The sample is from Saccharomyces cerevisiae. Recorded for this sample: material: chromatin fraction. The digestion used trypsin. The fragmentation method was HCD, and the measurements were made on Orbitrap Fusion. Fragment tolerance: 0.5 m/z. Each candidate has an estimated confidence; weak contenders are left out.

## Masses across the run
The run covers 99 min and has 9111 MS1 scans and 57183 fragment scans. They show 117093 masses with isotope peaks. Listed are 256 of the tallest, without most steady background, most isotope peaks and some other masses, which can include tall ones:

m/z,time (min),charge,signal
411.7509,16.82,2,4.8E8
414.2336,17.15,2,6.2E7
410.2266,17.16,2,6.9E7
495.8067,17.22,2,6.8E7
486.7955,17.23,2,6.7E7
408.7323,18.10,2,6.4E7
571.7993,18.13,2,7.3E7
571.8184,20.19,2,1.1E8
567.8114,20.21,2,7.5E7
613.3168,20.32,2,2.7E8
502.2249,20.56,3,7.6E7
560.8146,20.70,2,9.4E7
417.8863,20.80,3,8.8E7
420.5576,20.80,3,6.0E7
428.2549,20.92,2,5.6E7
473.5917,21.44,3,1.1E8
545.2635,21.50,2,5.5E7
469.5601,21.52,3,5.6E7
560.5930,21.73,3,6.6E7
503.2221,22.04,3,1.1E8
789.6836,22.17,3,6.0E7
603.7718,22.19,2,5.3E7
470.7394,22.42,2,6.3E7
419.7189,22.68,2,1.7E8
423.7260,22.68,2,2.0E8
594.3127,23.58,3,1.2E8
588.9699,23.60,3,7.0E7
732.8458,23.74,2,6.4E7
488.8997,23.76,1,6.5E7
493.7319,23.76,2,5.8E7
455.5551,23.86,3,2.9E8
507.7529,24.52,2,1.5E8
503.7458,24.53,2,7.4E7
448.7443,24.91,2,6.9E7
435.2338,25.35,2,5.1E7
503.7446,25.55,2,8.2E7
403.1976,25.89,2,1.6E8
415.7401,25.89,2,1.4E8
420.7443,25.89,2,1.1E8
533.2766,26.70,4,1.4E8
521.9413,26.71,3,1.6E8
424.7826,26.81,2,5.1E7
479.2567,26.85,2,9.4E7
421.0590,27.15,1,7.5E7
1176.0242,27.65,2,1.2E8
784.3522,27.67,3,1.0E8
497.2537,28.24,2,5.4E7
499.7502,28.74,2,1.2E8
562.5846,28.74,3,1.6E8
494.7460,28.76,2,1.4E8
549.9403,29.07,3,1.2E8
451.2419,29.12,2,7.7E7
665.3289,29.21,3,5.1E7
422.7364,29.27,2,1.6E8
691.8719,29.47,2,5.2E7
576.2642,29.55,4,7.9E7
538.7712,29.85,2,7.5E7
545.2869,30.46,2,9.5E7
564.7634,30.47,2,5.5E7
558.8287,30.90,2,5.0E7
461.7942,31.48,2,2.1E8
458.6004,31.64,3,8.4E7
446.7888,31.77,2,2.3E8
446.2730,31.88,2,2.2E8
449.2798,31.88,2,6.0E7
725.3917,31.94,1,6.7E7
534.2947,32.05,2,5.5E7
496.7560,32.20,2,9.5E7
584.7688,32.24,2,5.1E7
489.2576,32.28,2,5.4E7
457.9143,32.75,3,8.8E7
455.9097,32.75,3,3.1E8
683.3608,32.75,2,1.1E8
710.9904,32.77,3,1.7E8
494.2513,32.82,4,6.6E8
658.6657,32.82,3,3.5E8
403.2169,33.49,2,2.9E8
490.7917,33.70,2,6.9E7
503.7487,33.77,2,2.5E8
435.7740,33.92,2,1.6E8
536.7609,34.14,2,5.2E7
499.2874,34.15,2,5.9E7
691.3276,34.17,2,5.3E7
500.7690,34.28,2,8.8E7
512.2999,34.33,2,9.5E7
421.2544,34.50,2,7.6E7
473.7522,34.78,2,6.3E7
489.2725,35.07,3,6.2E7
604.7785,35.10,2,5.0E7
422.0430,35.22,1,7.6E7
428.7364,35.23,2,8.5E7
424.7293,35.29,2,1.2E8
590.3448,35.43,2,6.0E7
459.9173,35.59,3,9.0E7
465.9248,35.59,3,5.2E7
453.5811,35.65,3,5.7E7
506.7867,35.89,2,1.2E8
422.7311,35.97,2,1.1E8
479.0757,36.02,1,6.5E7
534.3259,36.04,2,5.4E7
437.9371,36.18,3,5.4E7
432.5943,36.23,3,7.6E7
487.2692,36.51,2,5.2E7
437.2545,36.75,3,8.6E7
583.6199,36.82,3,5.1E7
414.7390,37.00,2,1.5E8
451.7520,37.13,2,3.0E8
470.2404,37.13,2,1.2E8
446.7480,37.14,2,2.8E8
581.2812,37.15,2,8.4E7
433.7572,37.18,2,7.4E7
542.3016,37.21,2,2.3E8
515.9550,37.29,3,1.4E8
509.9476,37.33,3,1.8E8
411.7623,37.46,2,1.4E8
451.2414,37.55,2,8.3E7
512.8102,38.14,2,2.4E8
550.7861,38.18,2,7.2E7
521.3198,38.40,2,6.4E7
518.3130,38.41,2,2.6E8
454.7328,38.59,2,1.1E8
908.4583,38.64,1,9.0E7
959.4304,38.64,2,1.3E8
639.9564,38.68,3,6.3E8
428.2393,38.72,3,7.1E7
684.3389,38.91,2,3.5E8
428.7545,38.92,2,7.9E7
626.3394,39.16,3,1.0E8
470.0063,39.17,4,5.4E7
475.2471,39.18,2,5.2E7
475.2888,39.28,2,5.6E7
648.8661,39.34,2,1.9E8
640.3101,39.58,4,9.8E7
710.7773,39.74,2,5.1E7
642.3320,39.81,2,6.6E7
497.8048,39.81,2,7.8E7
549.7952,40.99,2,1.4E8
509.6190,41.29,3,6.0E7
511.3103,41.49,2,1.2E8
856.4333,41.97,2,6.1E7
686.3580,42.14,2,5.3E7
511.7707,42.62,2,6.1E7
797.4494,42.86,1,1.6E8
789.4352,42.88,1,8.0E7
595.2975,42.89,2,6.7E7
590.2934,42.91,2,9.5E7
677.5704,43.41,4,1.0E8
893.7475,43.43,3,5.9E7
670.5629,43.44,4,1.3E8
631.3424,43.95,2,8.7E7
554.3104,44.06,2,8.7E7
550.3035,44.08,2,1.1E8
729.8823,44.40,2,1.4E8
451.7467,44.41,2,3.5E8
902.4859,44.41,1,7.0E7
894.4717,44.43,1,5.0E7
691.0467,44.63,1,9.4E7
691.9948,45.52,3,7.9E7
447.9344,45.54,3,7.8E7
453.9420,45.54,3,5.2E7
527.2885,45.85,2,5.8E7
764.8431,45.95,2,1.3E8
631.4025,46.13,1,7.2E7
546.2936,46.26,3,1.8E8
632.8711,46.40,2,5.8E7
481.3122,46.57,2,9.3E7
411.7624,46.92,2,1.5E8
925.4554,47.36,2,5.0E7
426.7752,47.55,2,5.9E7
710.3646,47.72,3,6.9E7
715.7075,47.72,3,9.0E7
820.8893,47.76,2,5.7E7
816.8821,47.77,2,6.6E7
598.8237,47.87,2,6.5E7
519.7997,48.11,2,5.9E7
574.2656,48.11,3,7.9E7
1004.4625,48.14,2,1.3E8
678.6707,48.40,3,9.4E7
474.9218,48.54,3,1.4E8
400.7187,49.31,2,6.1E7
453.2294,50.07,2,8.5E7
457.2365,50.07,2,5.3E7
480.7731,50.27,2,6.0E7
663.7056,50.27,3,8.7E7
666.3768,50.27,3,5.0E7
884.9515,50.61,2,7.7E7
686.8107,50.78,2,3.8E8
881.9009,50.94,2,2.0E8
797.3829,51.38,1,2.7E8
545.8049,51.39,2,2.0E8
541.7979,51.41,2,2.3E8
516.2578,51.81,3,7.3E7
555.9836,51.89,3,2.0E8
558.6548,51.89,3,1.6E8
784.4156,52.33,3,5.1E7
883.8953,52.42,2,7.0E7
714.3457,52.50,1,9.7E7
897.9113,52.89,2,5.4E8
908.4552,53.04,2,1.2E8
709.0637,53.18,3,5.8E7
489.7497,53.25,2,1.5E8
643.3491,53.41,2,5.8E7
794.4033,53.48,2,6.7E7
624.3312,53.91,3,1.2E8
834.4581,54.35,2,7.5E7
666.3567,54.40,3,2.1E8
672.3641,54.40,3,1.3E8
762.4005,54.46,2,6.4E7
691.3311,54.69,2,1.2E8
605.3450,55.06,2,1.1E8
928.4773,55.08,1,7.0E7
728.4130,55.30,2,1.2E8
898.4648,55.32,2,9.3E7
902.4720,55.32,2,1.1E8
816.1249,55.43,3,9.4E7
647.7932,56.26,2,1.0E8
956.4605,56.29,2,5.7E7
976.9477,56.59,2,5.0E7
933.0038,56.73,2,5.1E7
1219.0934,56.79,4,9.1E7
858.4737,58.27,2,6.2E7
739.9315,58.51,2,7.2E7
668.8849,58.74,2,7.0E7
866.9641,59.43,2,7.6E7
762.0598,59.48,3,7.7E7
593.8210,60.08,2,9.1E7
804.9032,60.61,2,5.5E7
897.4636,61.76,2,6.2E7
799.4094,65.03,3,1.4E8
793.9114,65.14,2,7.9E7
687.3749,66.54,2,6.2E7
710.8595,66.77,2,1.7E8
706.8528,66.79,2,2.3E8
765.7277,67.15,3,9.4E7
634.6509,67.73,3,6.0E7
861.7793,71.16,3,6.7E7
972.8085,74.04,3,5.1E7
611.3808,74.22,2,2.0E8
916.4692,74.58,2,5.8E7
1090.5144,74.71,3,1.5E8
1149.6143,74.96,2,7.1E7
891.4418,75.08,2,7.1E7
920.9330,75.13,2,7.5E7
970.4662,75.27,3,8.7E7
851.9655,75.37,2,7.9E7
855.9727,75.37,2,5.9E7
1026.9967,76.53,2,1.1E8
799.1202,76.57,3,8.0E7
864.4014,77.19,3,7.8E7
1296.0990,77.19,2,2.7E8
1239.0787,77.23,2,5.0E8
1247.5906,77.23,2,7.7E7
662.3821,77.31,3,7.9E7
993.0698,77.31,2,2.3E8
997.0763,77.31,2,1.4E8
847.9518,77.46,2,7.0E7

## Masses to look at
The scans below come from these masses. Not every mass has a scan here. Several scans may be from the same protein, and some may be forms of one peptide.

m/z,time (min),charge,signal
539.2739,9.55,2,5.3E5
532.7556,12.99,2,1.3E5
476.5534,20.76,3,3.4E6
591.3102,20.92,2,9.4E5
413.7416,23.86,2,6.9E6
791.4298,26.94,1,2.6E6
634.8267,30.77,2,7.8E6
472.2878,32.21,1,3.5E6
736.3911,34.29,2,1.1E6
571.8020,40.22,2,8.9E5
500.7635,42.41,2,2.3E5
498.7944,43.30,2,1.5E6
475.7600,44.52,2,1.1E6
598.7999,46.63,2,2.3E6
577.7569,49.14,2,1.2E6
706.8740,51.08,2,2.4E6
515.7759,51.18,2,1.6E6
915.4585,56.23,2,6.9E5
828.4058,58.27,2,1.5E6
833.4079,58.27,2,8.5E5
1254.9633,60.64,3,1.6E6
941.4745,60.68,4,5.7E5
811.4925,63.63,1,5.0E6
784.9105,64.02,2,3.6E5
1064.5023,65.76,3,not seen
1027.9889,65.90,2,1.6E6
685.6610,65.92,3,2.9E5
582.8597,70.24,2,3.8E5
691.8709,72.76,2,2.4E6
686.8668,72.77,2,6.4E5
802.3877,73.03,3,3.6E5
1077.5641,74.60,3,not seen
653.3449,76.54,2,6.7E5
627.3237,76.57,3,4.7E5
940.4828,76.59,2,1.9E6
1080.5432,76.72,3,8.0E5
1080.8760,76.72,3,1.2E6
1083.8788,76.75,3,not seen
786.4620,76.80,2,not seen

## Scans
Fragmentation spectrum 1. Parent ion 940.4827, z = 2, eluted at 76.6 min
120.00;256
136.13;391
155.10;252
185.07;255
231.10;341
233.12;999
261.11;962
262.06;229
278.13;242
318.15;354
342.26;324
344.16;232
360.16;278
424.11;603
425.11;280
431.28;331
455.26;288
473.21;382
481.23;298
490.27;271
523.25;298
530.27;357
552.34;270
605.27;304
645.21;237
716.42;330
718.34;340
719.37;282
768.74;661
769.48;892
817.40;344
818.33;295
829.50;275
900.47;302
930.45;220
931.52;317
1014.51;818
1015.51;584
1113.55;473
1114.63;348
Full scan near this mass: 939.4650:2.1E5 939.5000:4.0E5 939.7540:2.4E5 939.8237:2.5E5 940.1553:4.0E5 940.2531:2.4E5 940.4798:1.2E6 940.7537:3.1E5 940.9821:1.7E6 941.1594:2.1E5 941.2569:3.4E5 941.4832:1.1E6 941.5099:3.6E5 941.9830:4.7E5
Rank 1: DDLPYYVNALADVLYK[Label:13C(6)15N(2)] (prob. 99%)
Protein: Cytochrome b-c1 complex subunit 2, mitochondrial (QCR2, P07257)
Peaks accounted for: Y immonium = 136.13, y_1 = 155.10, b_2 = 231.10, y_2 = 318.15, b_3 = 344.16, y_3 = 431.28, y_4 = 530.27, y_5 = 645.21, y_6 = 716.42, y_13(2+) = 768.74, y_7 = 829.50, y_8 = 900.47, precursor-18(2+) = 931.52, y_9 = 1014.51, y_9 M+1 = 1015.51, y_10 = 1113.55, y_10 M+1 = 1114.63

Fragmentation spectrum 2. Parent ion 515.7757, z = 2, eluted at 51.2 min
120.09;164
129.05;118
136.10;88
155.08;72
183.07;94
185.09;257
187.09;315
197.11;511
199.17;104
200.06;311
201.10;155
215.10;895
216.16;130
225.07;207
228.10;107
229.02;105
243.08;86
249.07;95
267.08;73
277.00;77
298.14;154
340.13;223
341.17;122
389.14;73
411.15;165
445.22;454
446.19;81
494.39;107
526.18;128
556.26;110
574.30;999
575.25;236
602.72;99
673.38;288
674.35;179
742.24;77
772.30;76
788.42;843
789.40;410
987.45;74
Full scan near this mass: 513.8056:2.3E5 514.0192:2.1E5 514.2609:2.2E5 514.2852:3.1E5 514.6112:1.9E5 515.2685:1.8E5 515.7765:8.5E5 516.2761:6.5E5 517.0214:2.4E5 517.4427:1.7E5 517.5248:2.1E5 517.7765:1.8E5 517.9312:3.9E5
Rank 1: EIDVEFIR[Label:13C(6)15N(4)] (prob. 99%)
Protein: Cell division control protein 11 (CDC11, P32458)
Peaks accounted for: F immonium = 120.09, y_1 = 185.09, a_2 = 215.10, b_2-18 = 225.07, b_2 = 243.08, y_2 = 298.14, b_3-18 = 340.13, y_3 = 445.22, y_3 M+1 = 446.19, y_4-18 = 556.26, y_4 = 574.30, y_4 M+1 = 575.25, y_5 = 673.38, y_6 = 788.42, y_6 M+1 = 789.40

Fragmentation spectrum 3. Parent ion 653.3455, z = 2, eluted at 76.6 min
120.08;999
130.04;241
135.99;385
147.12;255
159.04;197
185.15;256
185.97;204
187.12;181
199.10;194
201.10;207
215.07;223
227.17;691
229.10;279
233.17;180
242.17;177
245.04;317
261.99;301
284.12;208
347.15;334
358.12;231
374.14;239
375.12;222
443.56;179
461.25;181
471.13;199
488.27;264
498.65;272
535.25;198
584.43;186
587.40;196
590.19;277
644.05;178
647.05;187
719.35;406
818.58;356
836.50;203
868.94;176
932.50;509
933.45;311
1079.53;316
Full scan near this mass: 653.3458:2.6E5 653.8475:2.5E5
Rank 1: [Acetyl]-ALFNVEGWSIK (prob. 99%)
Protein: 25S rRNA (adenine(645)-N(1))-methyltransferase (RRP8, P38961)
Peaks accounted for: F immonium = 120.08, y_1-17 = 130.04, y_1 = 147.12, W immonium = 159.04, a_2 = 199.10, b_2 = 227.17, y_2-18 = 242.17, y_3 = 347.15, b_3 = 374.14, b_4-17 = 471.13, b_4 = 488.27, b_5 = 587.40, y_5 = 590.19, y_6 = 719.35, y_7 = 818.58, y_8 = 932.50, y_8 M+1 = 933.45, y_9 = 1079.53

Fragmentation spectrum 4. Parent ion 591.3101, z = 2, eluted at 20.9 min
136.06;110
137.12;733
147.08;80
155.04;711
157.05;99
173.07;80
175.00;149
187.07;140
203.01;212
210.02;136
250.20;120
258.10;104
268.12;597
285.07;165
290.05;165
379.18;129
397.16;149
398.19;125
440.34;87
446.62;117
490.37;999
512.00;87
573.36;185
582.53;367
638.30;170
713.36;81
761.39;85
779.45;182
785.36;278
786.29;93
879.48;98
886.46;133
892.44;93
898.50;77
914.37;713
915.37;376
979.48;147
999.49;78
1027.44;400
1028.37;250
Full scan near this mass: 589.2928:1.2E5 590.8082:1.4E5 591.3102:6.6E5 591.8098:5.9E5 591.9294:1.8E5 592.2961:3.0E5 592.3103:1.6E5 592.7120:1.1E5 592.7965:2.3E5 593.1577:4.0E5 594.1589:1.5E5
Rank 1: SDSLTR[Label:13C(6)15N(4)]DELK[Label:13C(6)15N(2)] (prob. 99%)
Protein: Cell division control protein 11 (CDC11, P32458)
Peaks accounted for: y_1-18 = 137.12, y_1 = 155.04, a_2 = 175.00, b_2 = 203.01, y_2-18 = 250.20, y_2 = 268.12, b_3 = 290.05, y_3-18 = 379.18, y_3 = 397.16, y_7(2+) = 446.62, y_8(2+) = 490.37, precursor-18(2+) = 582.53, y_6-18 = 761.39, y_6 = 779.45, b_7 = 785.36, b_7 M+1 = 786.29, y_7 = 892.44, b_8 = 914.37, b_8 M+1 = 915.37, y_8 = 979.48, a_9 = 999.49, b_9 = 1027.44, b_9 M+1 = 1028.37

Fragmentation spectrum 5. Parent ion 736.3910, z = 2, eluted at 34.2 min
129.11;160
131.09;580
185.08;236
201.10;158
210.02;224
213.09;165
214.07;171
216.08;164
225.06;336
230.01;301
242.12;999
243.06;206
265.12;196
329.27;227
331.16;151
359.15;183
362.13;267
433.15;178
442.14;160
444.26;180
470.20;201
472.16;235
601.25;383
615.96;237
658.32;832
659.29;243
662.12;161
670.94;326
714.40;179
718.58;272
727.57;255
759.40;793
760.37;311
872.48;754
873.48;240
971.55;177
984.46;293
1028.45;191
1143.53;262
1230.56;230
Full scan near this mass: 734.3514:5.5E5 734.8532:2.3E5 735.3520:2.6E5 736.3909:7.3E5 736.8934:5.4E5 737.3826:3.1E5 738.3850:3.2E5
Rank 1: LQSN[Deamidated]GVLTGPAANTK (prob. 99%)
Protein: Chromatin structure-remodeling complex subunit RSC9 (RSC9, Q03124)
Peaks accounted for: y_1-18 = 129.11, a_2 = 214.07, b_2-17 = 225.06, b_2 = 242.12, b_3 = 329.27, y_3 = 362.13, y_4 = 433.15, b_4 = 444.26, y_6 = 601.25, y_13(2+) = 615.96, y_7 = 658.32, y_7 M+1 = 659.29, y_14-18(2+) = 670.94, precursor-18(2+) = 727.57, y_8 = 759.40, y_8 M+1 = 760.37, y_9 = 872.48, y_9 M+1 = 873.48, y_10 = 971.55, y_11 = 1028.45, y_12 = 1143.53, y_13 = 1230.56

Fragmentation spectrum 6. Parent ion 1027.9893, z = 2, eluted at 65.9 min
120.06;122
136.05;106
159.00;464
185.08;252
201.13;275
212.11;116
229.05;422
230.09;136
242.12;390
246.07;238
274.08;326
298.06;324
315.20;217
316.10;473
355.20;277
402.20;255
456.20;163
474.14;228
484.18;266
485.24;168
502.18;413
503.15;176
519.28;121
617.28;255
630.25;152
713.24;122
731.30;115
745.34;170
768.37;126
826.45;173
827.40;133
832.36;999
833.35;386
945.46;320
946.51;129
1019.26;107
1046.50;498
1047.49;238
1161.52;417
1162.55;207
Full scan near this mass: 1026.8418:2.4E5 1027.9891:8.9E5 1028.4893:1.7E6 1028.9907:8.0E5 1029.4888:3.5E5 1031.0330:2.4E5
Rank 1: VESWQTYDTISQDFLGR[Label:13C(6)15N(4)] (prob. 99%)
Protein: Translation initiation factor eIF2B subunit epsilon (GCD6, P32501)
Peaks accounted for: F immonium = 120.06, Y immonium = 136.05, W immonium = 159.00, y_1 = 185.08, a_2 = 201.13, b_2 = 229.05, y_2 = 242.12, b_3-18 = 298.06, b_3 = 316.10, y_3 = 355.20, a_4 = 474.14, b_4-18 = 484.18, b_4 or y_4 = 502.18, y_5 = 617.28, b_5 = 630.25, b_6-18 = 713.24, b_6 = 731.30, y_6 = 745.34, y_13-18(2+) = 768.37, y_7 = 832.36, y_7 M+1 = 833.35, y_8 = 945.46, y_8 M+1 = 946.51, precursor-18(2+) = 1019.26, y_9 = 1046.50, y_9 M+1 = 1047.49, y_10 = 1161.52, y_10 M+1 = 1162.55

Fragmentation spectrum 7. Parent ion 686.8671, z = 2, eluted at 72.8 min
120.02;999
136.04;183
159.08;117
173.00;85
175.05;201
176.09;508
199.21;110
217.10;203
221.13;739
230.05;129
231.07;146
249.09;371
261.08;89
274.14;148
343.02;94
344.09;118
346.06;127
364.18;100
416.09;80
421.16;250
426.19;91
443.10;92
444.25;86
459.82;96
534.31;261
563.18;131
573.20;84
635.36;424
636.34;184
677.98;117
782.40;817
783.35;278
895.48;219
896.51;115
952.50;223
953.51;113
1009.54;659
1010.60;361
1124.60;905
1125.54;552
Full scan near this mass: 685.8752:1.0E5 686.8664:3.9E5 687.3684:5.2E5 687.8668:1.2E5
Rank 1: FTDGGLFTLFVR (prob. 99%)
Protein: Cytochrome b-c1 complex subunit 2, mitochondrial (QCR2, P07257)
Peaks accounted for: y_1 = 175.05, a_2 = 221.13, b_2-18 = 231.07, b_2 = 249.09, y_2 = 274.14, b_3-18 = 346.06, b_3 = 364.18, b_4 or y_3 = 421.16, y_4 = 534.31, b_6-18 = 573.20, y_5 = 635.36, y_5 M+1 = 636.34, precursor-18(2+) = 677.98, y_6 = 782.40, y_6 M+1 = 783.35, y_7 = 895.48, y_7 M+1 = 896.51, y_8 = 952.50, y_8 M+1 = 953.51, y_9 = 1009.54, y_9 M+1 = 1010.60, y_10 = 1124.60, y_10 M+1 = 1125.54

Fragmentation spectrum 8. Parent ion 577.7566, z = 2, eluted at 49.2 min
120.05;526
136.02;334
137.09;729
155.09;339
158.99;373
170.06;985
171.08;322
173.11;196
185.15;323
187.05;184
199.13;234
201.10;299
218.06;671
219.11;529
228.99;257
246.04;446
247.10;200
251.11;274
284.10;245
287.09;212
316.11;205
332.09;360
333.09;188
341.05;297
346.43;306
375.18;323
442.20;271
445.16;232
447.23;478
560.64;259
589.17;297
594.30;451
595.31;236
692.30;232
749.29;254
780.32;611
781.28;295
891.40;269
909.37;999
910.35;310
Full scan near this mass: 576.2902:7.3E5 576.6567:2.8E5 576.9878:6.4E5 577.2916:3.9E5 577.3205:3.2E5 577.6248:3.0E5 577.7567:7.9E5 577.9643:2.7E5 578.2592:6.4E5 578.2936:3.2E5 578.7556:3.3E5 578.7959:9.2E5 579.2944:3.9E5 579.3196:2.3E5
Rank 1: NMEWFYEK[Label:13C(6)15N(2)] (prob. 99%)
Protein: Dicarboxylic amino acid permease (DIP5, P53388)
Peaks accounted for: F immonium = 120.05, Y immonium = 136.02, y_1-18 = 137.09, y_1 = 155.09, W immonium = 158.99, a_2 = 218.06, b_2-17 = 228.99, b_2 = 246.04, y_2 = 284.10, b_3 = 375.18, y_3 = 447.23, y_4 = 594.30, y_4 M+1 = 595.31, y_5 = 780.32, y_5 M+1 = 781.28, y_6-18 = 891.40, y_6 = 909.37, y_6 M+1 = 910.35

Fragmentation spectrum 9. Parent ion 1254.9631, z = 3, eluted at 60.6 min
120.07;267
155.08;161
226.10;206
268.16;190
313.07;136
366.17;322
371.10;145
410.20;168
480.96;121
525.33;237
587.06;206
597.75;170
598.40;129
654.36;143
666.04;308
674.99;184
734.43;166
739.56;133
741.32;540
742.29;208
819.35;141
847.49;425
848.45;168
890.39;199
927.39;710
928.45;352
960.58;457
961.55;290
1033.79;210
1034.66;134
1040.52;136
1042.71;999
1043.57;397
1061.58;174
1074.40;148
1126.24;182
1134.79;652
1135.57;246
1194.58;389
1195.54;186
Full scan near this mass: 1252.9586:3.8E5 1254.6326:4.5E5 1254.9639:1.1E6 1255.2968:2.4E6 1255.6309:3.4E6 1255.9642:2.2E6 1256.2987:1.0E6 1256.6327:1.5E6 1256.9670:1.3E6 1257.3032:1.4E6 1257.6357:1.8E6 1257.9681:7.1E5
Rank 1: AQR[Label:13C(6)15N(4)]PGTLIITEGTFPSPQSGGYDNAPGIWSEEQIK[Label:13C(6)15N(2)] (prob. 90%)
Protein: NADPH dehydrogenase 2 (OYE2, Q03558)
Peaks accounted for: F immonium = 120.07, y_1 = 155.08, y_2 = 268.16, b_3 = 366.17, y_6(2+) = 371.10, b_9(2+) = 480.96, y_4 = 525.33, y_10(2+) = 597.75, y_5 = 654.36, b_13(2+) = 674.99, b_7 = 734.43, y_6 = 741.32, y_6 M+1 = 742.29, b_8 = 847.49, b_8 M+1 = 848.45, y_7 = 927.39, y_7 M+1 = 928.45, b_9 = 960.58, b_9 M+1 = 961.55, y_8 = 1040.52, y_19(2+) = 1042.71, b_10 = 1061.58, b_22-18(2+) or y_21-17(2+) = 1126.24, y_21(2+) = 1134.79, y_10 = 1194.58, y_10 M+1 = 1195.54

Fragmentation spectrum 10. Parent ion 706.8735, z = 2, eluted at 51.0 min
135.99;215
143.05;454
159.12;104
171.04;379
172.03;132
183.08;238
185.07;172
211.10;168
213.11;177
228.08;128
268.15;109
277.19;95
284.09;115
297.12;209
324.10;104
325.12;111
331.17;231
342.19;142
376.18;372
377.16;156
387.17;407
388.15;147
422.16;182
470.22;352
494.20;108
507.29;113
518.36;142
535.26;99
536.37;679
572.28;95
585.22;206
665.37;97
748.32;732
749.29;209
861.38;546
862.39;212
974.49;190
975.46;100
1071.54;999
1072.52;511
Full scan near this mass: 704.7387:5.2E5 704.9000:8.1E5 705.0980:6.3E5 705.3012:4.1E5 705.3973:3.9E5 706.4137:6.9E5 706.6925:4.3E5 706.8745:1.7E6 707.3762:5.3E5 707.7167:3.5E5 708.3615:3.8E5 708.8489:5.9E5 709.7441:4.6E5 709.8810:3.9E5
Rank 1: GLGNPLLYDGVER[Label:13C(6)15N(4)] (prob. 99%)
Protein: Cytochrome b-c1 complex subunit 2, mitochondrial (QCR2, P07257)
Peaks accounted for: Y immonium = 135.99, a_2 = 143.05, b_2 = 171.04, y_1 = 185.07, b_3 = 228.08, y_2-17 = 297.12, b_4-18 = 324.10, b_4-17 = 325.12, b_4 = 342.19, b_5-17 = 422.16, y_4 = 470.22, b_6-17 = 535.26, y_9(2+) = 536.37, y_5 = 585.22, b_7 = 665.37, y_6 = 748.32, y_6 M+1 = 749.29, y_7 = 861.38, y_7 M+1 = 862.39, y_8 = 974.49, y_8 M+1 = 975.46, y_9 = 1071.54, y_9 M+1 = 1072.52

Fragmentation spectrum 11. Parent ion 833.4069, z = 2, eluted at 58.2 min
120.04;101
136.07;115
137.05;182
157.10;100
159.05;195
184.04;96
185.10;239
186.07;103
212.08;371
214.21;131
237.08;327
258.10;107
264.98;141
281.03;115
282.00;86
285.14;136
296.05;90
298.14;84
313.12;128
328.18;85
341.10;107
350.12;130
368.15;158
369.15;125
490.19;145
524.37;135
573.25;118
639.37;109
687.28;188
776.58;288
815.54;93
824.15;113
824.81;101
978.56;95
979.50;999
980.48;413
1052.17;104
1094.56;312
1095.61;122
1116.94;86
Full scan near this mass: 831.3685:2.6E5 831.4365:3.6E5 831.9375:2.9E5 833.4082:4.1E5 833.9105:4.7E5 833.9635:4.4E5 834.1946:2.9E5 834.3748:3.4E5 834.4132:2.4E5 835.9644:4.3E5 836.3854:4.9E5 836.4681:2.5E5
Rank 1: NPSSWDPQDDLLLR[Label:13C(6)15N(4)] (prob. 99%)
Protein: Transcriptional regulatory protein DOT6 (DOT6, P40059)
Peaks accounted for: W immonium = 159.05, a_2 = 184.04, y_1 = 185.10, b_2 = 212.08, b_3-18 = 281.03, y_2 = 298.14, b_4-18 = 368.15, y_8(2+) = 490.19, y_4 = 524.37, y_5 = 639.37, b_6 = 687.28, y_13(2+) = 776.58, y_8 = 979.50, y_8 M+1 = 980.48, y_9 = 1094.56, y_9 M+1 = 1095.61

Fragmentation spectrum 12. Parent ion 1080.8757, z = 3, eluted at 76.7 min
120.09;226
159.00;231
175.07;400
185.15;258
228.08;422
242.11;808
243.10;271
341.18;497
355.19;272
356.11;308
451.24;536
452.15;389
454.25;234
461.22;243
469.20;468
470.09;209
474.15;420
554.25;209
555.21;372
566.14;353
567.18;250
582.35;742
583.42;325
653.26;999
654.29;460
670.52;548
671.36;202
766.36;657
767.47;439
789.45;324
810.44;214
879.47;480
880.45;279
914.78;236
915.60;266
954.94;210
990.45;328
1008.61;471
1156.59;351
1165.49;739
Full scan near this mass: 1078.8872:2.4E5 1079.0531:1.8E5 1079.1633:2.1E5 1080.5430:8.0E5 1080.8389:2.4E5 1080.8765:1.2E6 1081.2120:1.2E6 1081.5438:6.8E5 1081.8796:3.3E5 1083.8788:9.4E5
Rank 1: IQLNIIDTPGFGDSLDNSPSFEIISDYIR picked at isotope +1 (prob. 98%)
Protein: Cell division control protein 11 (CDC11, P32458)
Peaks accounted for: F immonium = 120.09, y_1 = 175.07, b_2 = 242.11, b_3 = 355.19, y_3 = 451.24, b_4 = 469.20, a_5 = 554.25, y_4 = 566.14, b_5 = 582.35, b_5 M+1 = 583.42, y_5 = 653.26, y_5 M+1 = 654.29, y_11(2+) = 670.52, y_6 = 766.36, b_7 = 810.44, y_7 = 879.47, y_7 M+1 = 880.45, b_9 or y_8 = 1008.61, y_21(2+) = 1165.49

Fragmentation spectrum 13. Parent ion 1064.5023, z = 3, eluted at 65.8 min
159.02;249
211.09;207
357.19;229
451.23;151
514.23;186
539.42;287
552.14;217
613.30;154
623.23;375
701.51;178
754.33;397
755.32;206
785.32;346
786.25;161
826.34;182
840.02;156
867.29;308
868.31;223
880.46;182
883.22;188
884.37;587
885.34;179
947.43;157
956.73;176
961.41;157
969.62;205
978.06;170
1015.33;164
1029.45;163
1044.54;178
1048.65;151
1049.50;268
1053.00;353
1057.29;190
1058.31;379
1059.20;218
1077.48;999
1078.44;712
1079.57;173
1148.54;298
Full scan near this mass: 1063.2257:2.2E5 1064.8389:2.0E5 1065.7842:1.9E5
Rank 1: VREEVGDVC[Carbamidomethyl]INELDNWNAPLIMATC[Carbamidomethyl]GSK picked at isotope +1 (prob. 55%) / VREEVGDVC[Carbamidomethyl]IN[Deamidated]ELDNWNAPLIMATC[Carbamidomethyl]GSK (prob. 15%) / VREEVGDVC[Carbamidomethyl]INELDN[Deamidated]WNAPLIMATC[Carbamidomethyl]GSK (prob. 10%) / VREEVGDVC[Carbamidomethyl]INELDNWN[Deamidated]APLIMATC[Carbamidomethyl]GSK (prob. 5%)
Protein: DNA-directed RNA polymerase III subunit RPC1 (RPO31, P04051)
Fragments explained for the first candidate: W immonium = 159.02, a_3 = 357.19, y_4 = 451.23, b_4 = 514.23, y_10(2+) = 539.42, y_5 = 552.14, b_5 = 613.30, y_6 = 623.23, y_7 = 754.33, y_7 M+1 = 755.32, b_7 = 785.32, b_7 M+1 = 786.25, y_8 = 867.29, b_8 = 884.37, b_8 M+1 = 885.34, b_9 = 1044.54, b_18-18(2+) = 1048.65, b_18(2+) = 1057.29, precursor-18(3+) = 1058.31, y_10 = 1077.48, y_10 M+1 = 1078.44, y_11 = 1148.54

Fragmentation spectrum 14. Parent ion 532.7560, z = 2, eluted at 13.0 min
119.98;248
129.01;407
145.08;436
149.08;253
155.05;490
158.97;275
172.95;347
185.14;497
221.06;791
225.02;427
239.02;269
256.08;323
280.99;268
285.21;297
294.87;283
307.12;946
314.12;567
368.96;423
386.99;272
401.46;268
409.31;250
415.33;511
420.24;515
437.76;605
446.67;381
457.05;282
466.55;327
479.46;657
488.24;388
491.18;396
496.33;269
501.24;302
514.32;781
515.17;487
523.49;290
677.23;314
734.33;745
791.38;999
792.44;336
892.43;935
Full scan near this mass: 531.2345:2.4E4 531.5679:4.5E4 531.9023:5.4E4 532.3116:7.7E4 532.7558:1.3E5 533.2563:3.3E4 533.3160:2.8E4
Rank 1: ATTGGGEALC[Carbamidomethyl]K (prob. 99%)
Protein: Cytosolic Fe-S cluster assembly factor NBP35 (NBP35, P52920)
Peaks accounted for: a_2 = 145.08, b_2-18 = 155.05, b_2 = 172.95, b_3-18 = 256.08, y_2 = 307.12, y_3 = 420.24, y_9(2+) = 446.67, y_4 = 491.18, precursor-18(2+) = 523.49, y_6 = 677.23, y_7 = 734.33, y_8 = 791.38, y_8 M+1 = 792.44, y_9 = 892.43

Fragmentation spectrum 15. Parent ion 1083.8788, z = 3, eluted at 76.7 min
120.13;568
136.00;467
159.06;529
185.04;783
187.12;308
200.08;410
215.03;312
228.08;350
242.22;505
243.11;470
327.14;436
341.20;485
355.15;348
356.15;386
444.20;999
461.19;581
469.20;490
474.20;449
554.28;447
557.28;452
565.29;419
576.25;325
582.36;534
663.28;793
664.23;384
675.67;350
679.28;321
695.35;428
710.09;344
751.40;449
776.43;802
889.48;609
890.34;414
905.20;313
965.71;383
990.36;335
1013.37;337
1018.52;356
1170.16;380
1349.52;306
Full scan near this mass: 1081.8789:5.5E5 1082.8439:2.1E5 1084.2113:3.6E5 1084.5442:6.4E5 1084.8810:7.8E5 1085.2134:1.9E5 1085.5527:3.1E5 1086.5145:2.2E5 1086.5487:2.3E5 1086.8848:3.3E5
Rank 1: IQLNIIDTPGFGDSLDNSPSFEIISDYIR[Label:13C(6)15N(4)] (prob. 99%)
Protein: Cell division control protein 11 (CDC11, P32458)
Peaks accounted for: F immonium = 120.13, Y immonium = 136.00, y_1 = 185.04, b_2 = 242.22, a_3 = 327.14, b_3 = 355.15, y_3 = 461.19, b_4 = 469.20, b_5-17 = 565.29, y_4 = 576.25, b_5 = 582.36, y_5 = 663.28, y_5 M+1 = 664.23, b_6 = 695.35, y_6 = 776.43, y_7 = 889.48, y_7 M+1 = 890.34, y_8 = 1018.52, y_21(2+) = 1170.16, y_11 = 1349.52

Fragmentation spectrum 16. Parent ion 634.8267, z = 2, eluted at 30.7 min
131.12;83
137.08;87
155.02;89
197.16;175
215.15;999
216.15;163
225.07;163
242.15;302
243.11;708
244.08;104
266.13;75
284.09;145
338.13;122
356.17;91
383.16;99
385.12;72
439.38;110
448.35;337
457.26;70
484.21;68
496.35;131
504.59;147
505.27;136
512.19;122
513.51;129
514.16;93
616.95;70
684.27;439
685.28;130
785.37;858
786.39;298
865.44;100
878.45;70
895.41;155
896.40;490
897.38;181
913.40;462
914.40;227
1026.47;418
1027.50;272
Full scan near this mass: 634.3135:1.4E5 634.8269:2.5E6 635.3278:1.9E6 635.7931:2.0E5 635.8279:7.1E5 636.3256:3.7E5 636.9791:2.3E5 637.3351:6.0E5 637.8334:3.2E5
Rank 1: EIIQTGDEVEK[Label:13C(6)15N(2)] (prob. 99%)
Protein: Homoserine dehydrogenase (HOM6, P31116)
Peaks accounted for: y_1-18 = 137.08, y_1 = 155.02, a_2 = 215.15, b_2-18 = 225.07, b_2 = 243.11, y_2-18 = 266.13, y_2 = 284.09, b_3-18 = 338.13, b_3 = 356.17, y_3 = 383.16, y_8-18(2+) = 448.35, y_8(2+) = 457.26, b_4 = 484.21, y_4 = 512.19, y_6 = 684.27, y_6 M+1 = 685.28, y_7 = 785.37, y_7 M+1 = 786.39, y_8-18 = 895.41, y_8-17 = 896.40, y_8-17 M+1 = 897.38, y_8 = 913.40, y_8 M+1 = 914.40, y_9 = 1026.47, y_9 M+1 = 1027.50

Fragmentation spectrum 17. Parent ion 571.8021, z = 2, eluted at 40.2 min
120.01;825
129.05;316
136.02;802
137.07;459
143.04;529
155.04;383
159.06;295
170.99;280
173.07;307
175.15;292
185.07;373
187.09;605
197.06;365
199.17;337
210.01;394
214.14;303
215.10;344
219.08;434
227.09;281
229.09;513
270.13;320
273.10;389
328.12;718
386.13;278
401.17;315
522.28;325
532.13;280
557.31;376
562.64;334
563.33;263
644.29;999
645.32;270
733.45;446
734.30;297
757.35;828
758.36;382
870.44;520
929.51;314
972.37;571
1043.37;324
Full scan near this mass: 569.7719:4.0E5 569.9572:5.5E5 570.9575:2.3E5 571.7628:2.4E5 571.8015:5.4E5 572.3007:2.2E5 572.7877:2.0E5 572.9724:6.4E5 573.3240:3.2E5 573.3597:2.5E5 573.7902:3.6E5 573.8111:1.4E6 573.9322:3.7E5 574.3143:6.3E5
Rank 1: GSQILSGVMDK[Label:13C(6)15N(2)] (prob. 99%)
Protein: DNA-directed RNA polymerase III subunit RPC1 (RPO31, P04051)
Peaks accounted for: y_1 = 155.04, y_2 = 270.13, b_3 = 273.10, b_4 = 386.13, y_3 = 401.17, y_5 = 557.31, precursor-18(2+) = 562.64, y_6 = 644.29, y_6 M+1 = 645.32, y_7 = 757.35, y_7 M+1 = 758.36, y_8 = 870.44

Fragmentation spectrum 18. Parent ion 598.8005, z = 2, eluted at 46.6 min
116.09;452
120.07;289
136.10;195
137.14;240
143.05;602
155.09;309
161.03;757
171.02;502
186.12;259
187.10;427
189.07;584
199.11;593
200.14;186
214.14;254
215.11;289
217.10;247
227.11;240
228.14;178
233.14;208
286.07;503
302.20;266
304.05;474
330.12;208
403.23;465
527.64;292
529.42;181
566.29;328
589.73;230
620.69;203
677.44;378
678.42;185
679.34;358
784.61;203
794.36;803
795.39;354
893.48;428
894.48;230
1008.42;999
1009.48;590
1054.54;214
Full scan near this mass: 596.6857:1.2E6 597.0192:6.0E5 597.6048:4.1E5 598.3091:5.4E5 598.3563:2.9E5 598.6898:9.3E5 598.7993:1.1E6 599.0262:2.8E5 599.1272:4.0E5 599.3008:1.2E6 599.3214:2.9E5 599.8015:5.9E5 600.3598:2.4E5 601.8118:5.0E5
Rank 1: STDVDLYTFK[Label:13C(6)15N(2)] (prob. 99%)
Protein: Dicarboxylic amino acid permease (DIP5, P53388)
Peaks accounted for: F immonium = 120.07, Y immonium = 136.10, y_1-18 = 137.14, y_1 = 155.09, a_2 = 161.03, b_2-18 = 171.02, b_2 = 189.07, b_3-18 = 286.07, y_2 = 302.20, b_3 = 304.05, y_3 = 403.23, y_4 = 566.29, precursor-18(2+) = 589.73, y_5 = 679.34, y_6 = 794.36, y_6 M+1 = 795.39, y_7 = 893.48, y_7 M+1 = 894.48, y_8 = 1008.42, y_8 M+1 = 1009.48

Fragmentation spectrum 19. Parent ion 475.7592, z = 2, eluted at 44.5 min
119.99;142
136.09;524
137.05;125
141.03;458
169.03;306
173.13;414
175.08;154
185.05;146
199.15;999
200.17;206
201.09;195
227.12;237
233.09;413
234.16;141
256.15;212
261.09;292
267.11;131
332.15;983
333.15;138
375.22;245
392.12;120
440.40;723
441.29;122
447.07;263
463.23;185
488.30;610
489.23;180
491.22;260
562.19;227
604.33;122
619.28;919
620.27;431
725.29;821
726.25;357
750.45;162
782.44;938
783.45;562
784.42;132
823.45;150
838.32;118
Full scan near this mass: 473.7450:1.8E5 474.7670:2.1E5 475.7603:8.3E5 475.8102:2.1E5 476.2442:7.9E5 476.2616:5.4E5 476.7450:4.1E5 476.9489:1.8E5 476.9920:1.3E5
Rank 1: APYMISLR (prob. 99%)
Protein: Chromatin structure-remodeling complex subunit RSC9 (RSC9, Q03124)
Peaks accounted for: Y immonium = 136.09, a_2 = 141.03, b_2 = 169.03, y_1 = 175.08, b_3 = 332.15, y_3 = 375.22, y_7(2+) = 440.40, b_4 = 463.23, y_4 = 488.30, y_4 M+1 = 489.23, y_5 = 619.28, y_5 M+1 = 620.27, y_6 = 782.44, y_6 M+1 = 783.45

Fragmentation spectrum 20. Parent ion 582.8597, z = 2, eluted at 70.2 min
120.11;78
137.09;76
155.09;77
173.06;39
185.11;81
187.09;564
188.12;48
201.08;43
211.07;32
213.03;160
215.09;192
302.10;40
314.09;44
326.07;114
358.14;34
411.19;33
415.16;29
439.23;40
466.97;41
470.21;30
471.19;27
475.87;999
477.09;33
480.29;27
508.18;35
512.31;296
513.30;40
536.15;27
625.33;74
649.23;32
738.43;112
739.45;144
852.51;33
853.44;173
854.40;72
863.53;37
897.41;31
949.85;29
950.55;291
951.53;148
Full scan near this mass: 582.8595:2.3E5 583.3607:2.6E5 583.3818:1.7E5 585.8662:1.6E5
Rank 1: TLPDLLPLFK[Label:13C(6)15N(2)] (prob. 99%)
Protein: Chromatin structure-remodeling complex subunit RSC9 (RSC9, Q03124)
Peaks accounted for: F immonium = 120.11, y_1-18 = 137.09, y_1 = 155.09, a_2 = 187.09, b_2 = 215.09, y_2 = 302.10, y_3 = 415.16, y_8(2+) = 475.87, y_4 = 512.31, y_4 M+1 = 513.30, y_6 = 738.43, y_7 = 853.44, y_7 M+1 = 854.40, b_8 = 863.53, y_8 = 950.55, y_8 M+1 = 951.53

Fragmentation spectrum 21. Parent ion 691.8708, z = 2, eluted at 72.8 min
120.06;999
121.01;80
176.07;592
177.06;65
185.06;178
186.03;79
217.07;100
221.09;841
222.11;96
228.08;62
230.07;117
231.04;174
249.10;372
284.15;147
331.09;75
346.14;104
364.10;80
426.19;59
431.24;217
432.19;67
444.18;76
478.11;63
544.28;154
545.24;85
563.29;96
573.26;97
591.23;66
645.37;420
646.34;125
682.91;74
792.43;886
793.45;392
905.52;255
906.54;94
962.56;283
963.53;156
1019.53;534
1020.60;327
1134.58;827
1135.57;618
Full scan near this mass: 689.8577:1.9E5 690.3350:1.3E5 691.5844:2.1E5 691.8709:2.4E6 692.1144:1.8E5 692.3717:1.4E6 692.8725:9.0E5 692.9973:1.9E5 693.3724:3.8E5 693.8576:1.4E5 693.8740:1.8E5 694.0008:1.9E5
Relative to scan 7, this peptide measures about 10.01 Da heavier. Shared peaks include that scan's b_2 and b_3. Moved by the same mass: that scan's y_1 to 185.06, y_2 to 284.15, y_4 to 544.28, y_5 to 645.37, y_6 to 792.43.
Rank 1: FTDGGLFTLFVR[Label:13C(6)15N(4)] (prob. 99%)
Protein: Cytochrome b-c1 complex subunit 2, mitochondrial (QCR2, P07257)
Peaks accounted for: y_1 = 185.06, a_2 = 221.09, b_2-18 = 231.04, b_2 = 249.10, y_2 = 284.15, b_3-18 = 346.14, b_3 = 364.10, y_3 = 431.24, y_3 M+1 = 432.19, y_7-18(2+) = 444.18, b_5 = 478.11, y_4 = 544.28, a_6 = 563.29, b_6-18 = 573.26, b_6 = 591.23, y_5 = 645.37, y_5 M+1 = 646.34, precursor-18(2+) = 682.91, y_6 = 792.43, y_6 M+1 = 793.45, y_7 = 905.52, y_7 M+1 = 906.54, y_8 = 962.56, y_8 M+1 = 963.53, y_9 = 1019.53, y_9 M+1 = 1020.60, y_10 = 1134.58, y_10 M+1 = 1135.57

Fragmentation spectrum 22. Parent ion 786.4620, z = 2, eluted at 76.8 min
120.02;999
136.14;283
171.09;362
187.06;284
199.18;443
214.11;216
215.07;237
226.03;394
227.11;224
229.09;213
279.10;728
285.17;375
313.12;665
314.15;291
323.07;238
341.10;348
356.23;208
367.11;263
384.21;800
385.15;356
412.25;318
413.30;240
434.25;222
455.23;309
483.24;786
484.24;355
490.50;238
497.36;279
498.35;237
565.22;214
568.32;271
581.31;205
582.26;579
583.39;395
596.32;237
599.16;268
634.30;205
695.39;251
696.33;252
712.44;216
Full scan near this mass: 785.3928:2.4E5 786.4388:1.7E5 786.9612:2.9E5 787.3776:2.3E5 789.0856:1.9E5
Rank 1: VVNVAVIGAGVVGSAFL (prob. 90%)
Protein: Homoserine dehydrogenase (HOM6, P31116)
Peaks accounted for: F immonium = 120.02, a_2 = 171.09, b_2 = 199.18, y_2 = 279.10, a_3 = 285.17, b_3 = 313.12, a_4 = 384.21, b_4 = 412.25, a_5 = 455.23, b_5 = 483.24, b_6-17 = 565.22, b_6 = 582.26, b_7 = 695.39

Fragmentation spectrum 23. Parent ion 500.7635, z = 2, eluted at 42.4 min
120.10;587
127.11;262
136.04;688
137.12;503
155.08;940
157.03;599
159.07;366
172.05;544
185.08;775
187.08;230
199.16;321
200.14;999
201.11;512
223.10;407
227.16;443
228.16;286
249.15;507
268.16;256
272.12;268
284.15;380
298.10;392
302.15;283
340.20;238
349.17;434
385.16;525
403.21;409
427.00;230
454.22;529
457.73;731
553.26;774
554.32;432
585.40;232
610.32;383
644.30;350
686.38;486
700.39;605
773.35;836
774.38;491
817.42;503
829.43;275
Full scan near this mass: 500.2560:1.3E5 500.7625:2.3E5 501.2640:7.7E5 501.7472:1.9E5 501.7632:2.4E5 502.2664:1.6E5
Rank 1: GNEFVDALK[Label:13C(6)15N(2)] (prob. 99%)
Protein: 25S rRNA (adenine(645)-N(1))-methyltransferase (RRP8, P38961)
Peaks accounted for: F immonium = 120.10, y_1 = 155.08, b_2 = 172.05, y_2 = 268.16, y_4 = 454.22, y_5 = 553.26, y_6 = 700.39, y_7 = 829.43

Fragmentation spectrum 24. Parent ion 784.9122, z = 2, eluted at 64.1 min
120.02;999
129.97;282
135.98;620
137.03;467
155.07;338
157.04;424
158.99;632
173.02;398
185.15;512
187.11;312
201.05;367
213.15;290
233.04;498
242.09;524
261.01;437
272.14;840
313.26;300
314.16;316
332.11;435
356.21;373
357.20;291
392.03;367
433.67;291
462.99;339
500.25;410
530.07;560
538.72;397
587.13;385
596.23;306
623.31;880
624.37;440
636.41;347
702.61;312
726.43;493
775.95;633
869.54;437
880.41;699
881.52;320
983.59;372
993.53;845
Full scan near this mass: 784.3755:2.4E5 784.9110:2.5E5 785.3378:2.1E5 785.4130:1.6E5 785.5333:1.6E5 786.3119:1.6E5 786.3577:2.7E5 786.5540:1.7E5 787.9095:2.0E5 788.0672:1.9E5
Rank 1: MEMALLSGIPEEIK[Label:13C(6)15N(2)] (prob. 99%)
Protein: Chromatin structure-remodeling complex subunit RSC9 (RSC9, Q03124)
Peaks accounted for: y_1 = 155.07, a_2 = 233.04, b_2 = 261.01, b_3 = 392.03, b_4 = 462.99, y_5 = 623.31, y_5 M+1 = 624.37, precursor-18(2+) = 775.95, y_8 = 880.41, y_8 M+1 = 881.52, y_9 = 993.53

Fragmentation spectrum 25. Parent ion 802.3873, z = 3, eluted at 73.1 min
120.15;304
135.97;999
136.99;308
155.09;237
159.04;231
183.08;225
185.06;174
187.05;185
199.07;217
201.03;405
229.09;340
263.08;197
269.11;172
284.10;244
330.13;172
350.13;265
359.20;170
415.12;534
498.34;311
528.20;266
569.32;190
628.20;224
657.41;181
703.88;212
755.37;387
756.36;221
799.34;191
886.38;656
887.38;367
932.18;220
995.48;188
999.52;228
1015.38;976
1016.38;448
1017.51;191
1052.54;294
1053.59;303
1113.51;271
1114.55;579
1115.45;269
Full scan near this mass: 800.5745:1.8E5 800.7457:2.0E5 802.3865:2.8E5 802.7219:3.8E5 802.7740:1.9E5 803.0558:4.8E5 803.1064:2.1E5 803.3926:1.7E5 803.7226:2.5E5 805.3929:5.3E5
Rank 1: R[Label:13C(6)15N(4)]QAFDEEEYIDLMNIIMEK[Label:13C(6)15N(2)] (prob. 99%)
Protein: Translation initiation factor eIF2B subunit epsilon (GCD6, P32501)
Peaks accounted for: F immonium = 120.15, Y immonium = 135.97, y_1 = 155.09, y_2 = 284.10, y_3 = 415.12, y_4 = 528.20, b_5 = 628.20, b_11(2+) = 703.88, y_6 = 755.37, y_6 M+1 = 756.36, y_7 or b_7 = 886.38, y_8 = 999.52, b_8 = 1015.38, b_8 M+1 = 1016.38, b_17-18(2+) = 1052.54, y_9 = 1114.55, y_9 M+1 = 1115.45

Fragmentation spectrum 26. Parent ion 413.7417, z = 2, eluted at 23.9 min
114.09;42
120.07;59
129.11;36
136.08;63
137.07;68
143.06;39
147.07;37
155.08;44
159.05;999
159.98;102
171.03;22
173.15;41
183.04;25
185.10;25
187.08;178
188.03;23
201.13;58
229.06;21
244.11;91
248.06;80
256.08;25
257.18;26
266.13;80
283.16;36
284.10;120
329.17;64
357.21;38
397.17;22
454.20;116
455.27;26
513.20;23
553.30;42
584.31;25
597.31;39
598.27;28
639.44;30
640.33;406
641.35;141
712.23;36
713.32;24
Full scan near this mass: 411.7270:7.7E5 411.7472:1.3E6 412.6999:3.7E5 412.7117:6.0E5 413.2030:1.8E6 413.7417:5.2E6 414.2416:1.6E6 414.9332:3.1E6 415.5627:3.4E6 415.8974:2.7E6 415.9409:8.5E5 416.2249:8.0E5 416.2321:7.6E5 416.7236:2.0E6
Rank 1: SVSVGIEK[Label:13C(6)15N(2)] (prob. 99%)
Protein: Homoserine dehydrogenase (HOM6, P31116)
Peaks accounted for: y_1-18 = 137.07, y_1 = 155.08, a_2 = 159.05, b_2 = 187.08, b_3-18 = 256.08, y_2-18 = 266.13, y_2 = 284.10, y_3 = 397.17, y_4 = 454.20, y_4 M+1 = 455.27, y_5 = 553.30, y_6 = 640.33, y_6 M+1 = 641.35

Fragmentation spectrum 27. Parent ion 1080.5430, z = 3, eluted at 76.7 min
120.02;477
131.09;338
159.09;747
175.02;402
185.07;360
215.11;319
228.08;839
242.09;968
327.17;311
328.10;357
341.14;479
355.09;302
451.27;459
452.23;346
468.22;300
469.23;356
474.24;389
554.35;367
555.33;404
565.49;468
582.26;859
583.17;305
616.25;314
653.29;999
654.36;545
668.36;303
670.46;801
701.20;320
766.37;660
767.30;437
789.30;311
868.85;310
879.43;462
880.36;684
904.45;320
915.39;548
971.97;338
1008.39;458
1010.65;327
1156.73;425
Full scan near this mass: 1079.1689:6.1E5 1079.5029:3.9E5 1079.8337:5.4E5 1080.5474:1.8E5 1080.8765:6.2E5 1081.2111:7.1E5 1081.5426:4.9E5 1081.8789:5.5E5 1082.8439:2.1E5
Relative to scan 15, this peptide measures about 10.01 Da lighter. Recurring here: that scan's b_2, b_3, b_4 and b_5. Shifted by that mass: that scan's y_1 to 175.02, y_3 to 451.27, y_5 to 653.29, y_6 to 766.37, y_7 to 879.43.
Rank 1: IQLNIIDTPGFGDSLDNSPSFEIISDYIR (prob. 90%)
Protein: Cell division control protein 11 (CDC11, P32458)
Peaks accounted for: F immonium = 120.02, y_1 = 175.02, b_2 = 242.09, a_3 = 327.17, b_3 = 355.09, y_3 = 451.27, b_4 = 469.23, b_5 = 582.26, b_5 M+1 = 583.17, y_5 = 653.29, y_5 M+1 = 654.36, y_11(2+) = 670.46, y_6 = 766.37, y_7 = 879.43, y_8 = 1008.39

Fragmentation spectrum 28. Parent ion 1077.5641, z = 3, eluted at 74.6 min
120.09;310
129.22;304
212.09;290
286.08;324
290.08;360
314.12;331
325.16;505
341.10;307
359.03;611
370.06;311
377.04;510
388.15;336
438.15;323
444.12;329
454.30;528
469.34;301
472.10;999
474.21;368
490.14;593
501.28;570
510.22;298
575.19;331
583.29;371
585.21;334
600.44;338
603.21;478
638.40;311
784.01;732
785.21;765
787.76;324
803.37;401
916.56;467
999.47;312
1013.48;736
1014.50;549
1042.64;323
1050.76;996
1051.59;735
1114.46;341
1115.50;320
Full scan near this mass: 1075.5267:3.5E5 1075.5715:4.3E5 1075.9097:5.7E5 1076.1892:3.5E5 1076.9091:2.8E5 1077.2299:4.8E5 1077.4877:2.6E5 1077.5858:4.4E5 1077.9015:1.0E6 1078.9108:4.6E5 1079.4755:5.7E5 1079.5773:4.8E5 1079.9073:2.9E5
Rank 1: EC[Carbamidomethyl]SLILEATLPNLLSYNIATPDYHLLQK picked at isotope +1 (prob. 80%) / EC[Carbamidomethyl]SLILEATLPN[Deamidated]LLSYNIATPDYHLLQK (prob. 5%)
Protein: Chromatin structure-remodeling complex subunit RSC9 (RSC9, Q03124)
Fragments explained for the first candidate: b_2 = 290.08, b_3 = 377.04, y_3 = 388.15, b_4-18 = 472.10, b_4 = 490.14, y_4 = 501.28, b_5-18 = 585.21, b_5 = 603.21, y_5 = 638.40, y_7 = 916.56, b_9-18 = 999.47, y_8 = 1013.48, y_8 M+1 = 1014.50, y_18(2+) = 1050.76, y_9 = 1114.46

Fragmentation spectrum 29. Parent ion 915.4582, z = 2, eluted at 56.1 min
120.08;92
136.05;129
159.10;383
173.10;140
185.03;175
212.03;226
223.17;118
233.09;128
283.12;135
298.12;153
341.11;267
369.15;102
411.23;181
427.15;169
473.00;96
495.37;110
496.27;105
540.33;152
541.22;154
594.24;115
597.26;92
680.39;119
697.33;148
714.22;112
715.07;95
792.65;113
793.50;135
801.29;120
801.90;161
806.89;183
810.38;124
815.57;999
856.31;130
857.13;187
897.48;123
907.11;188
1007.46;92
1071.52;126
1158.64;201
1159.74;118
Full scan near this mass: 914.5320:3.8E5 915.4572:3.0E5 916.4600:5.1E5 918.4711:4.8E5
Rank 1: SLPNEMSQNDGFVIIR[Label:13C(6)15N(4)] (prob. 99%)
Protein: DNA-directed RNA polymerase III subunit RPC1 (RPO31, P04051)
Peaks accounted for: F immonium = 120.08, a_2 = 173.10, y_1 = 185.03, b_3 or y_2 = 298.12, y_3 = 411.23, b_5 = 541.22, y_6-17 = 697.33, y_14(2+) = 815.57, y_9 = 1071.52, y_10 = 1158.64, y_10 M+1 = 1159.74

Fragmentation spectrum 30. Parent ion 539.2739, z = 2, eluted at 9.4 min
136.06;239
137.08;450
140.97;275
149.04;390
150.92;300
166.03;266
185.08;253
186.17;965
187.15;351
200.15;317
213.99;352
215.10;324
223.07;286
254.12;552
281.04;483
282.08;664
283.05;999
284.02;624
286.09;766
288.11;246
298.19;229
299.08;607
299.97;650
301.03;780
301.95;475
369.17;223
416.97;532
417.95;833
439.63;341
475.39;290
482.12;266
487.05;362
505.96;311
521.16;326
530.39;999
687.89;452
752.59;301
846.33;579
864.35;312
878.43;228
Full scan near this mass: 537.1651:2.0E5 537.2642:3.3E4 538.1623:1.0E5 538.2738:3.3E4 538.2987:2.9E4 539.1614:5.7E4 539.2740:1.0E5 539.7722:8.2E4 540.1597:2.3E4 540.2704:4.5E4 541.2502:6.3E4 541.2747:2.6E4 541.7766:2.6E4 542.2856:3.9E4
Rank 1: none found

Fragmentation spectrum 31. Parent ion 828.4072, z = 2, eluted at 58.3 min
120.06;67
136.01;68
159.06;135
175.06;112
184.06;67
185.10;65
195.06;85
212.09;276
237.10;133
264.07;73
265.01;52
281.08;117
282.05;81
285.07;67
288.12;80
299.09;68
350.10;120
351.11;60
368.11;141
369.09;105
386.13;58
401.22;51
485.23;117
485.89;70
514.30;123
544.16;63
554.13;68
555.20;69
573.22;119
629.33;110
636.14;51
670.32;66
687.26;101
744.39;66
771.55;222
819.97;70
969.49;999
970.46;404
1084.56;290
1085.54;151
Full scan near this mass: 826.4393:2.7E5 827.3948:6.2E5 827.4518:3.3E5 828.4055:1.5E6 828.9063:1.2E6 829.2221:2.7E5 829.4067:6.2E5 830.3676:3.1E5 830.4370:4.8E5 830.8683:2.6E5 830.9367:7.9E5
Against scan 11, the neutral mass is about 10.00 Da lighter. Recurring here: that scan's b_2 and b_6. Shifted by that mass: scan 11's y_1 to 175.06, y_2 to 288.12, y_4 to 514.30, y_5 to 629.33, y_8 to 969.49.
Rank 1: NPSSWDPQDDLLLR (prob. 99%)
Protein: Transcriptional regulatory protein DOT6 (DOT6, P40059)
Peaks accounted for: W immonium = 159.06, y_1 = 175.06, a_2 = 184.06, b_2-17 = 195.06, b_2 = 212.09, b_3-18 = 281.08, y_2 = 288.12, b_3 = 299.09, b_4-18 = 368.11, b_4 = 386.13, y_3 = 401.22, y_8(2+) = 485.23, y_4 = 514.30, a_5 = 544.16, b_5-18 = 554.13, b_5-17 = 555.20, y_5 = 629.33, b_6 = 687.26, y_6 = 744.39, y_13(2+) = 771.55, y_8 = 969.49, y_8 M+1 = 970.46, y_9 = 1084.56, y_9 M+1 = 1085.54

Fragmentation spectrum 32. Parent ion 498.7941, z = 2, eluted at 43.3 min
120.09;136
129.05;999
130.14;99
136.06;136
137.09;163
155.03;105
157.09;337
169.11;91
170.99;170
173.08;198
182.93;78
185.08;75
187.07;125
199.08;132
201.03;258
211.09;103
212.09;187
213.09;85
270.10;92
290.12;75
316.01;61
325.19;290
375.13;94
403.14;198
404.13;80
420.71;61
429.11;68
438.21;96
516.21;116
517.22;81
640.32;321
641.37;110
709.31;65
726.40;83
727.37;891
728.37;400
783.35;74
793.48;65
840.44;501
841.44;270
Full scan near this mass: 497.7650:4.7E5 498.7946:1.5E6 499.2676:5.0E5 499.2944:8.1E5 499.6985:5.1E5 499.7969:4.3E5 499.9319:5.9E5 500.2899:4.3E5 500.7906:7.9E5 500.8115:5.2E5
Rank 1: GVISSDILGK[Label:13C(6)15N(2)] (prob. 99%)
Protein: Translation initiation factor eIF2B subunit epsilon (GCD6, P32501)
Peaks accounted for: a_2 = 129.05, y_1-18 = 137.09, y_1 = 155.03, b_2 = 157.09, y_2 = 212.09, b_3 = 270.10, y_3 = 325.19, y_8(2+) = 420.71, y_4 = 438.21, y_6 = 640.32, y_6 M+1 = 641.37, y_7-18 = 709.31, y_7 = 727.37, y_7 M+1 = 728.37, y_8 = 840.44, y_8 M+1 = 841.44

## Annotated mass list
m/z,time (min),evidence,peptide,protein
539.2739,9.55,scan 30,not assigned,-
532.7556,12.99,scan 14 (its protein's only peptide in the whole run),ATTGGGEALC[Carbamidomethyl]K,NBP35 (rests on one peptide)
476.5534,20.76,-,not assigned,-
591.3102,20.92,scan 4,SDSLTR[Label:13C(6)15N(4)]DELK[Label:13C(6)15N(2)],CDC11
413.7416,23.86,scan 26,SVSVGIEK[Label:13C(6)15N(2)],HOM6
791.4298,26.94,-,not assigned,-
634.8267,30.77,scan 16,EIIQTGDEVEK[Label:13C(6)15N(2)],HOM6
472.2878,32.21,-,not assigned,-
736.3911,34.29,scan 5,LQSN[Deamidated]GVLTGPAANTK,RSC9
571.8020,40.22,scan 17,GSQILSGVMDK[Label:13C(6)15N(2)],RPO31
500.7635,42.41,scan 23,GNEFVDALK[Label:13C(6)15N(2)],RRP8
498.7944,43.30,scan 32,GVISSDILGK[Label:13C(6)15N(2)],GCD6
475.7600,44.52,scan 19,APYMISLR,RSC9
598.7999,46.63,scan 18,STDVDLYTFK[Label:13C(6)15N(2)],DIP5
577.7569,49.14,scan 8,NMEWFYEK[Label:13C(6)15N(2)],DIP5
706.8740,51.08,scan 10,GLGNPLLYDGVER[Label:13C(6)15N(4)],QCR2
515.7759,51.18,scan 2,EIDVEFIR[Label:13C(6)15N(4)],CDC11
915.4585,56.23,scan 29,SLPNEMSQNDGFVIIR[Label:13C(6)15N(4)],RPO31
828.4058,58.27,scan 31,NPSSWDPQDDLLLR,DOT6
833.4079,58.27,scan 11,NPSSWDPQDDLLLR[Label:13C(6)15N(4)],DOT6
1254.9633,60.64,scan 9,AQR[Label:13C(6)15N(4)]PGTLIITEGTFPSPQSGGYDNAPGIWSEEQIK[Label:13C(6)15N(2)],OYE2
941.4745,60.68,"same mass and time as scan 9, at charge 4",AQR[Label:13C(6)15N(4)]PGTLIITEGTFPSPQSGGYDNAPGIWSEEQIK[Label:13C(6)15N(2)],OYE2
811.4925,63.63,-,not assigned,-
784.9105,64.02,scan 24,MEMALLSGIPEEIK[Label:13C(6)15N(2)],RSC9
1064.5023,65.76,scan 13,VREEVGDVC[Carbamidomethyl]INELDNWNAPLIMATC[Carbamidomethyl]GSK picked at isotope +1 (uncertain),RPO31
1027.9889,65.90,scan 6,VESWQTYDTISQDFLGR[Label:13C(6)15N(4)],GCD6
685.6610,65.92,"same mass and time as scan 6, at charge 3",VESWQTYDTISQDFLGR[Label:13C(6)15N(4)],GCD6
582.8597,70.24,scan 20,TLPDLLPLFK[Label:13C(6)15N(2)],RSC9
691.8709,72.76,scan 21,FTDGGLFTLFVR[Label:13C(6)15N(4)],QCR2
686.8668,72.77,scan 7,FTDGGLFTLFVR,QCR2
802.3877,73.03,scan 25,R[Label:13C(6)15N(4)]QAFDEEEYIDLMNIIMEK[Label:13C(6)15N(2)],GCD6
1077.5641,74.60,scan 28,EC[Carbamidomethyl]SLILEATLPNLLSYNIATPDYHLLQK picked at isotope +1 (uncertain),RSC9
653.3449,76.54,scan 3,[Acetyl]-ALFNVEGWSIK,RRP8
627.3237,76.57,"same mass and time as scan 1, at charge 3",DDLPYYVNALADVLYK[Label:13C(6)15N(2)],QCR2
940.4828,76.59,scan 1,DDLPYYVNALADVLYK[Label:13C(6)15N(2)],QCR2
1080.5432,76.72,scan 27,IQLNIIDTPGFGDSLDNSPSFEIISDYIR,CDC11
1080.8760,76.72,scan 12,IQLNIIDTPGFGDSLDNSPSFEIISDYIR picked at isotope +1,CDC11
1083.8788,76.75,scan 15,IQLNIIDTPGFGDSLDNSPSFEIISDYIR[Label:13C(6)15N(4)],CDC11
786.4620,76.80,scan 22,VVNVAVIGAGVVGSAFL,HOM6

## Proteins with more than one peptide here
- Scans 1, 7, 10 and 21: 3 peptides of Cytochrome b-c1 complex subunit 2, mitochondrial (QCR2, P07257). These scans cover residues 96-111, 154-166 and 279-290 of its 368 residues.
- Scans 2, 4, 12, 15 and 27: 3 peptides of Cell division control protein 11 (CDC11, P32458). These scans cover residues 83-111, 151-158 and 173-182 of its 415 residues.
- Scans 3 and 23: 2 peptides of 25S rRNA (adenine(645)-N(1))-methyltransferase (RRP8, P38961). These scans cover residues 2-12 and 310-318 of its 392 residues.
- Scans 5, 19, 20, 24 and 28: 5 peptides of Chromatin structure-remodeling complex subunit RSC9 (RSC9, Q03124). These scans cover residues 42-56, 85-98, 111-128 and 331-358 of its 581 residues.
- Scans 6, 25 and 32: 3 peptides of Translation initiation factor eIF2B subunit epsilon (GCD6, P32501). These scans cover residues 262-271, 285-301 and 624-642 of its 712 residues.
- Scans 8 and 18: 2 peptides of Dicarboxylic amino acid permease (DIP5, P53388). These scans cover residues 559-568 and 595-602 of its 608 residues.
- Scans 13, 17 and 29: 3 peptides of DNA-directed RNA polymerase III subunit RPC1 (RPO31, P04051). These scans cover residues 640-666 and 773-800 of its 1460 residues.
- Scans 16, 22 and 26: 3 peptides of Homoserine dehydrogenase (HOM6, P31116). These scans cover residues 5-21, 158-168 and 297-304 of its 359 residues.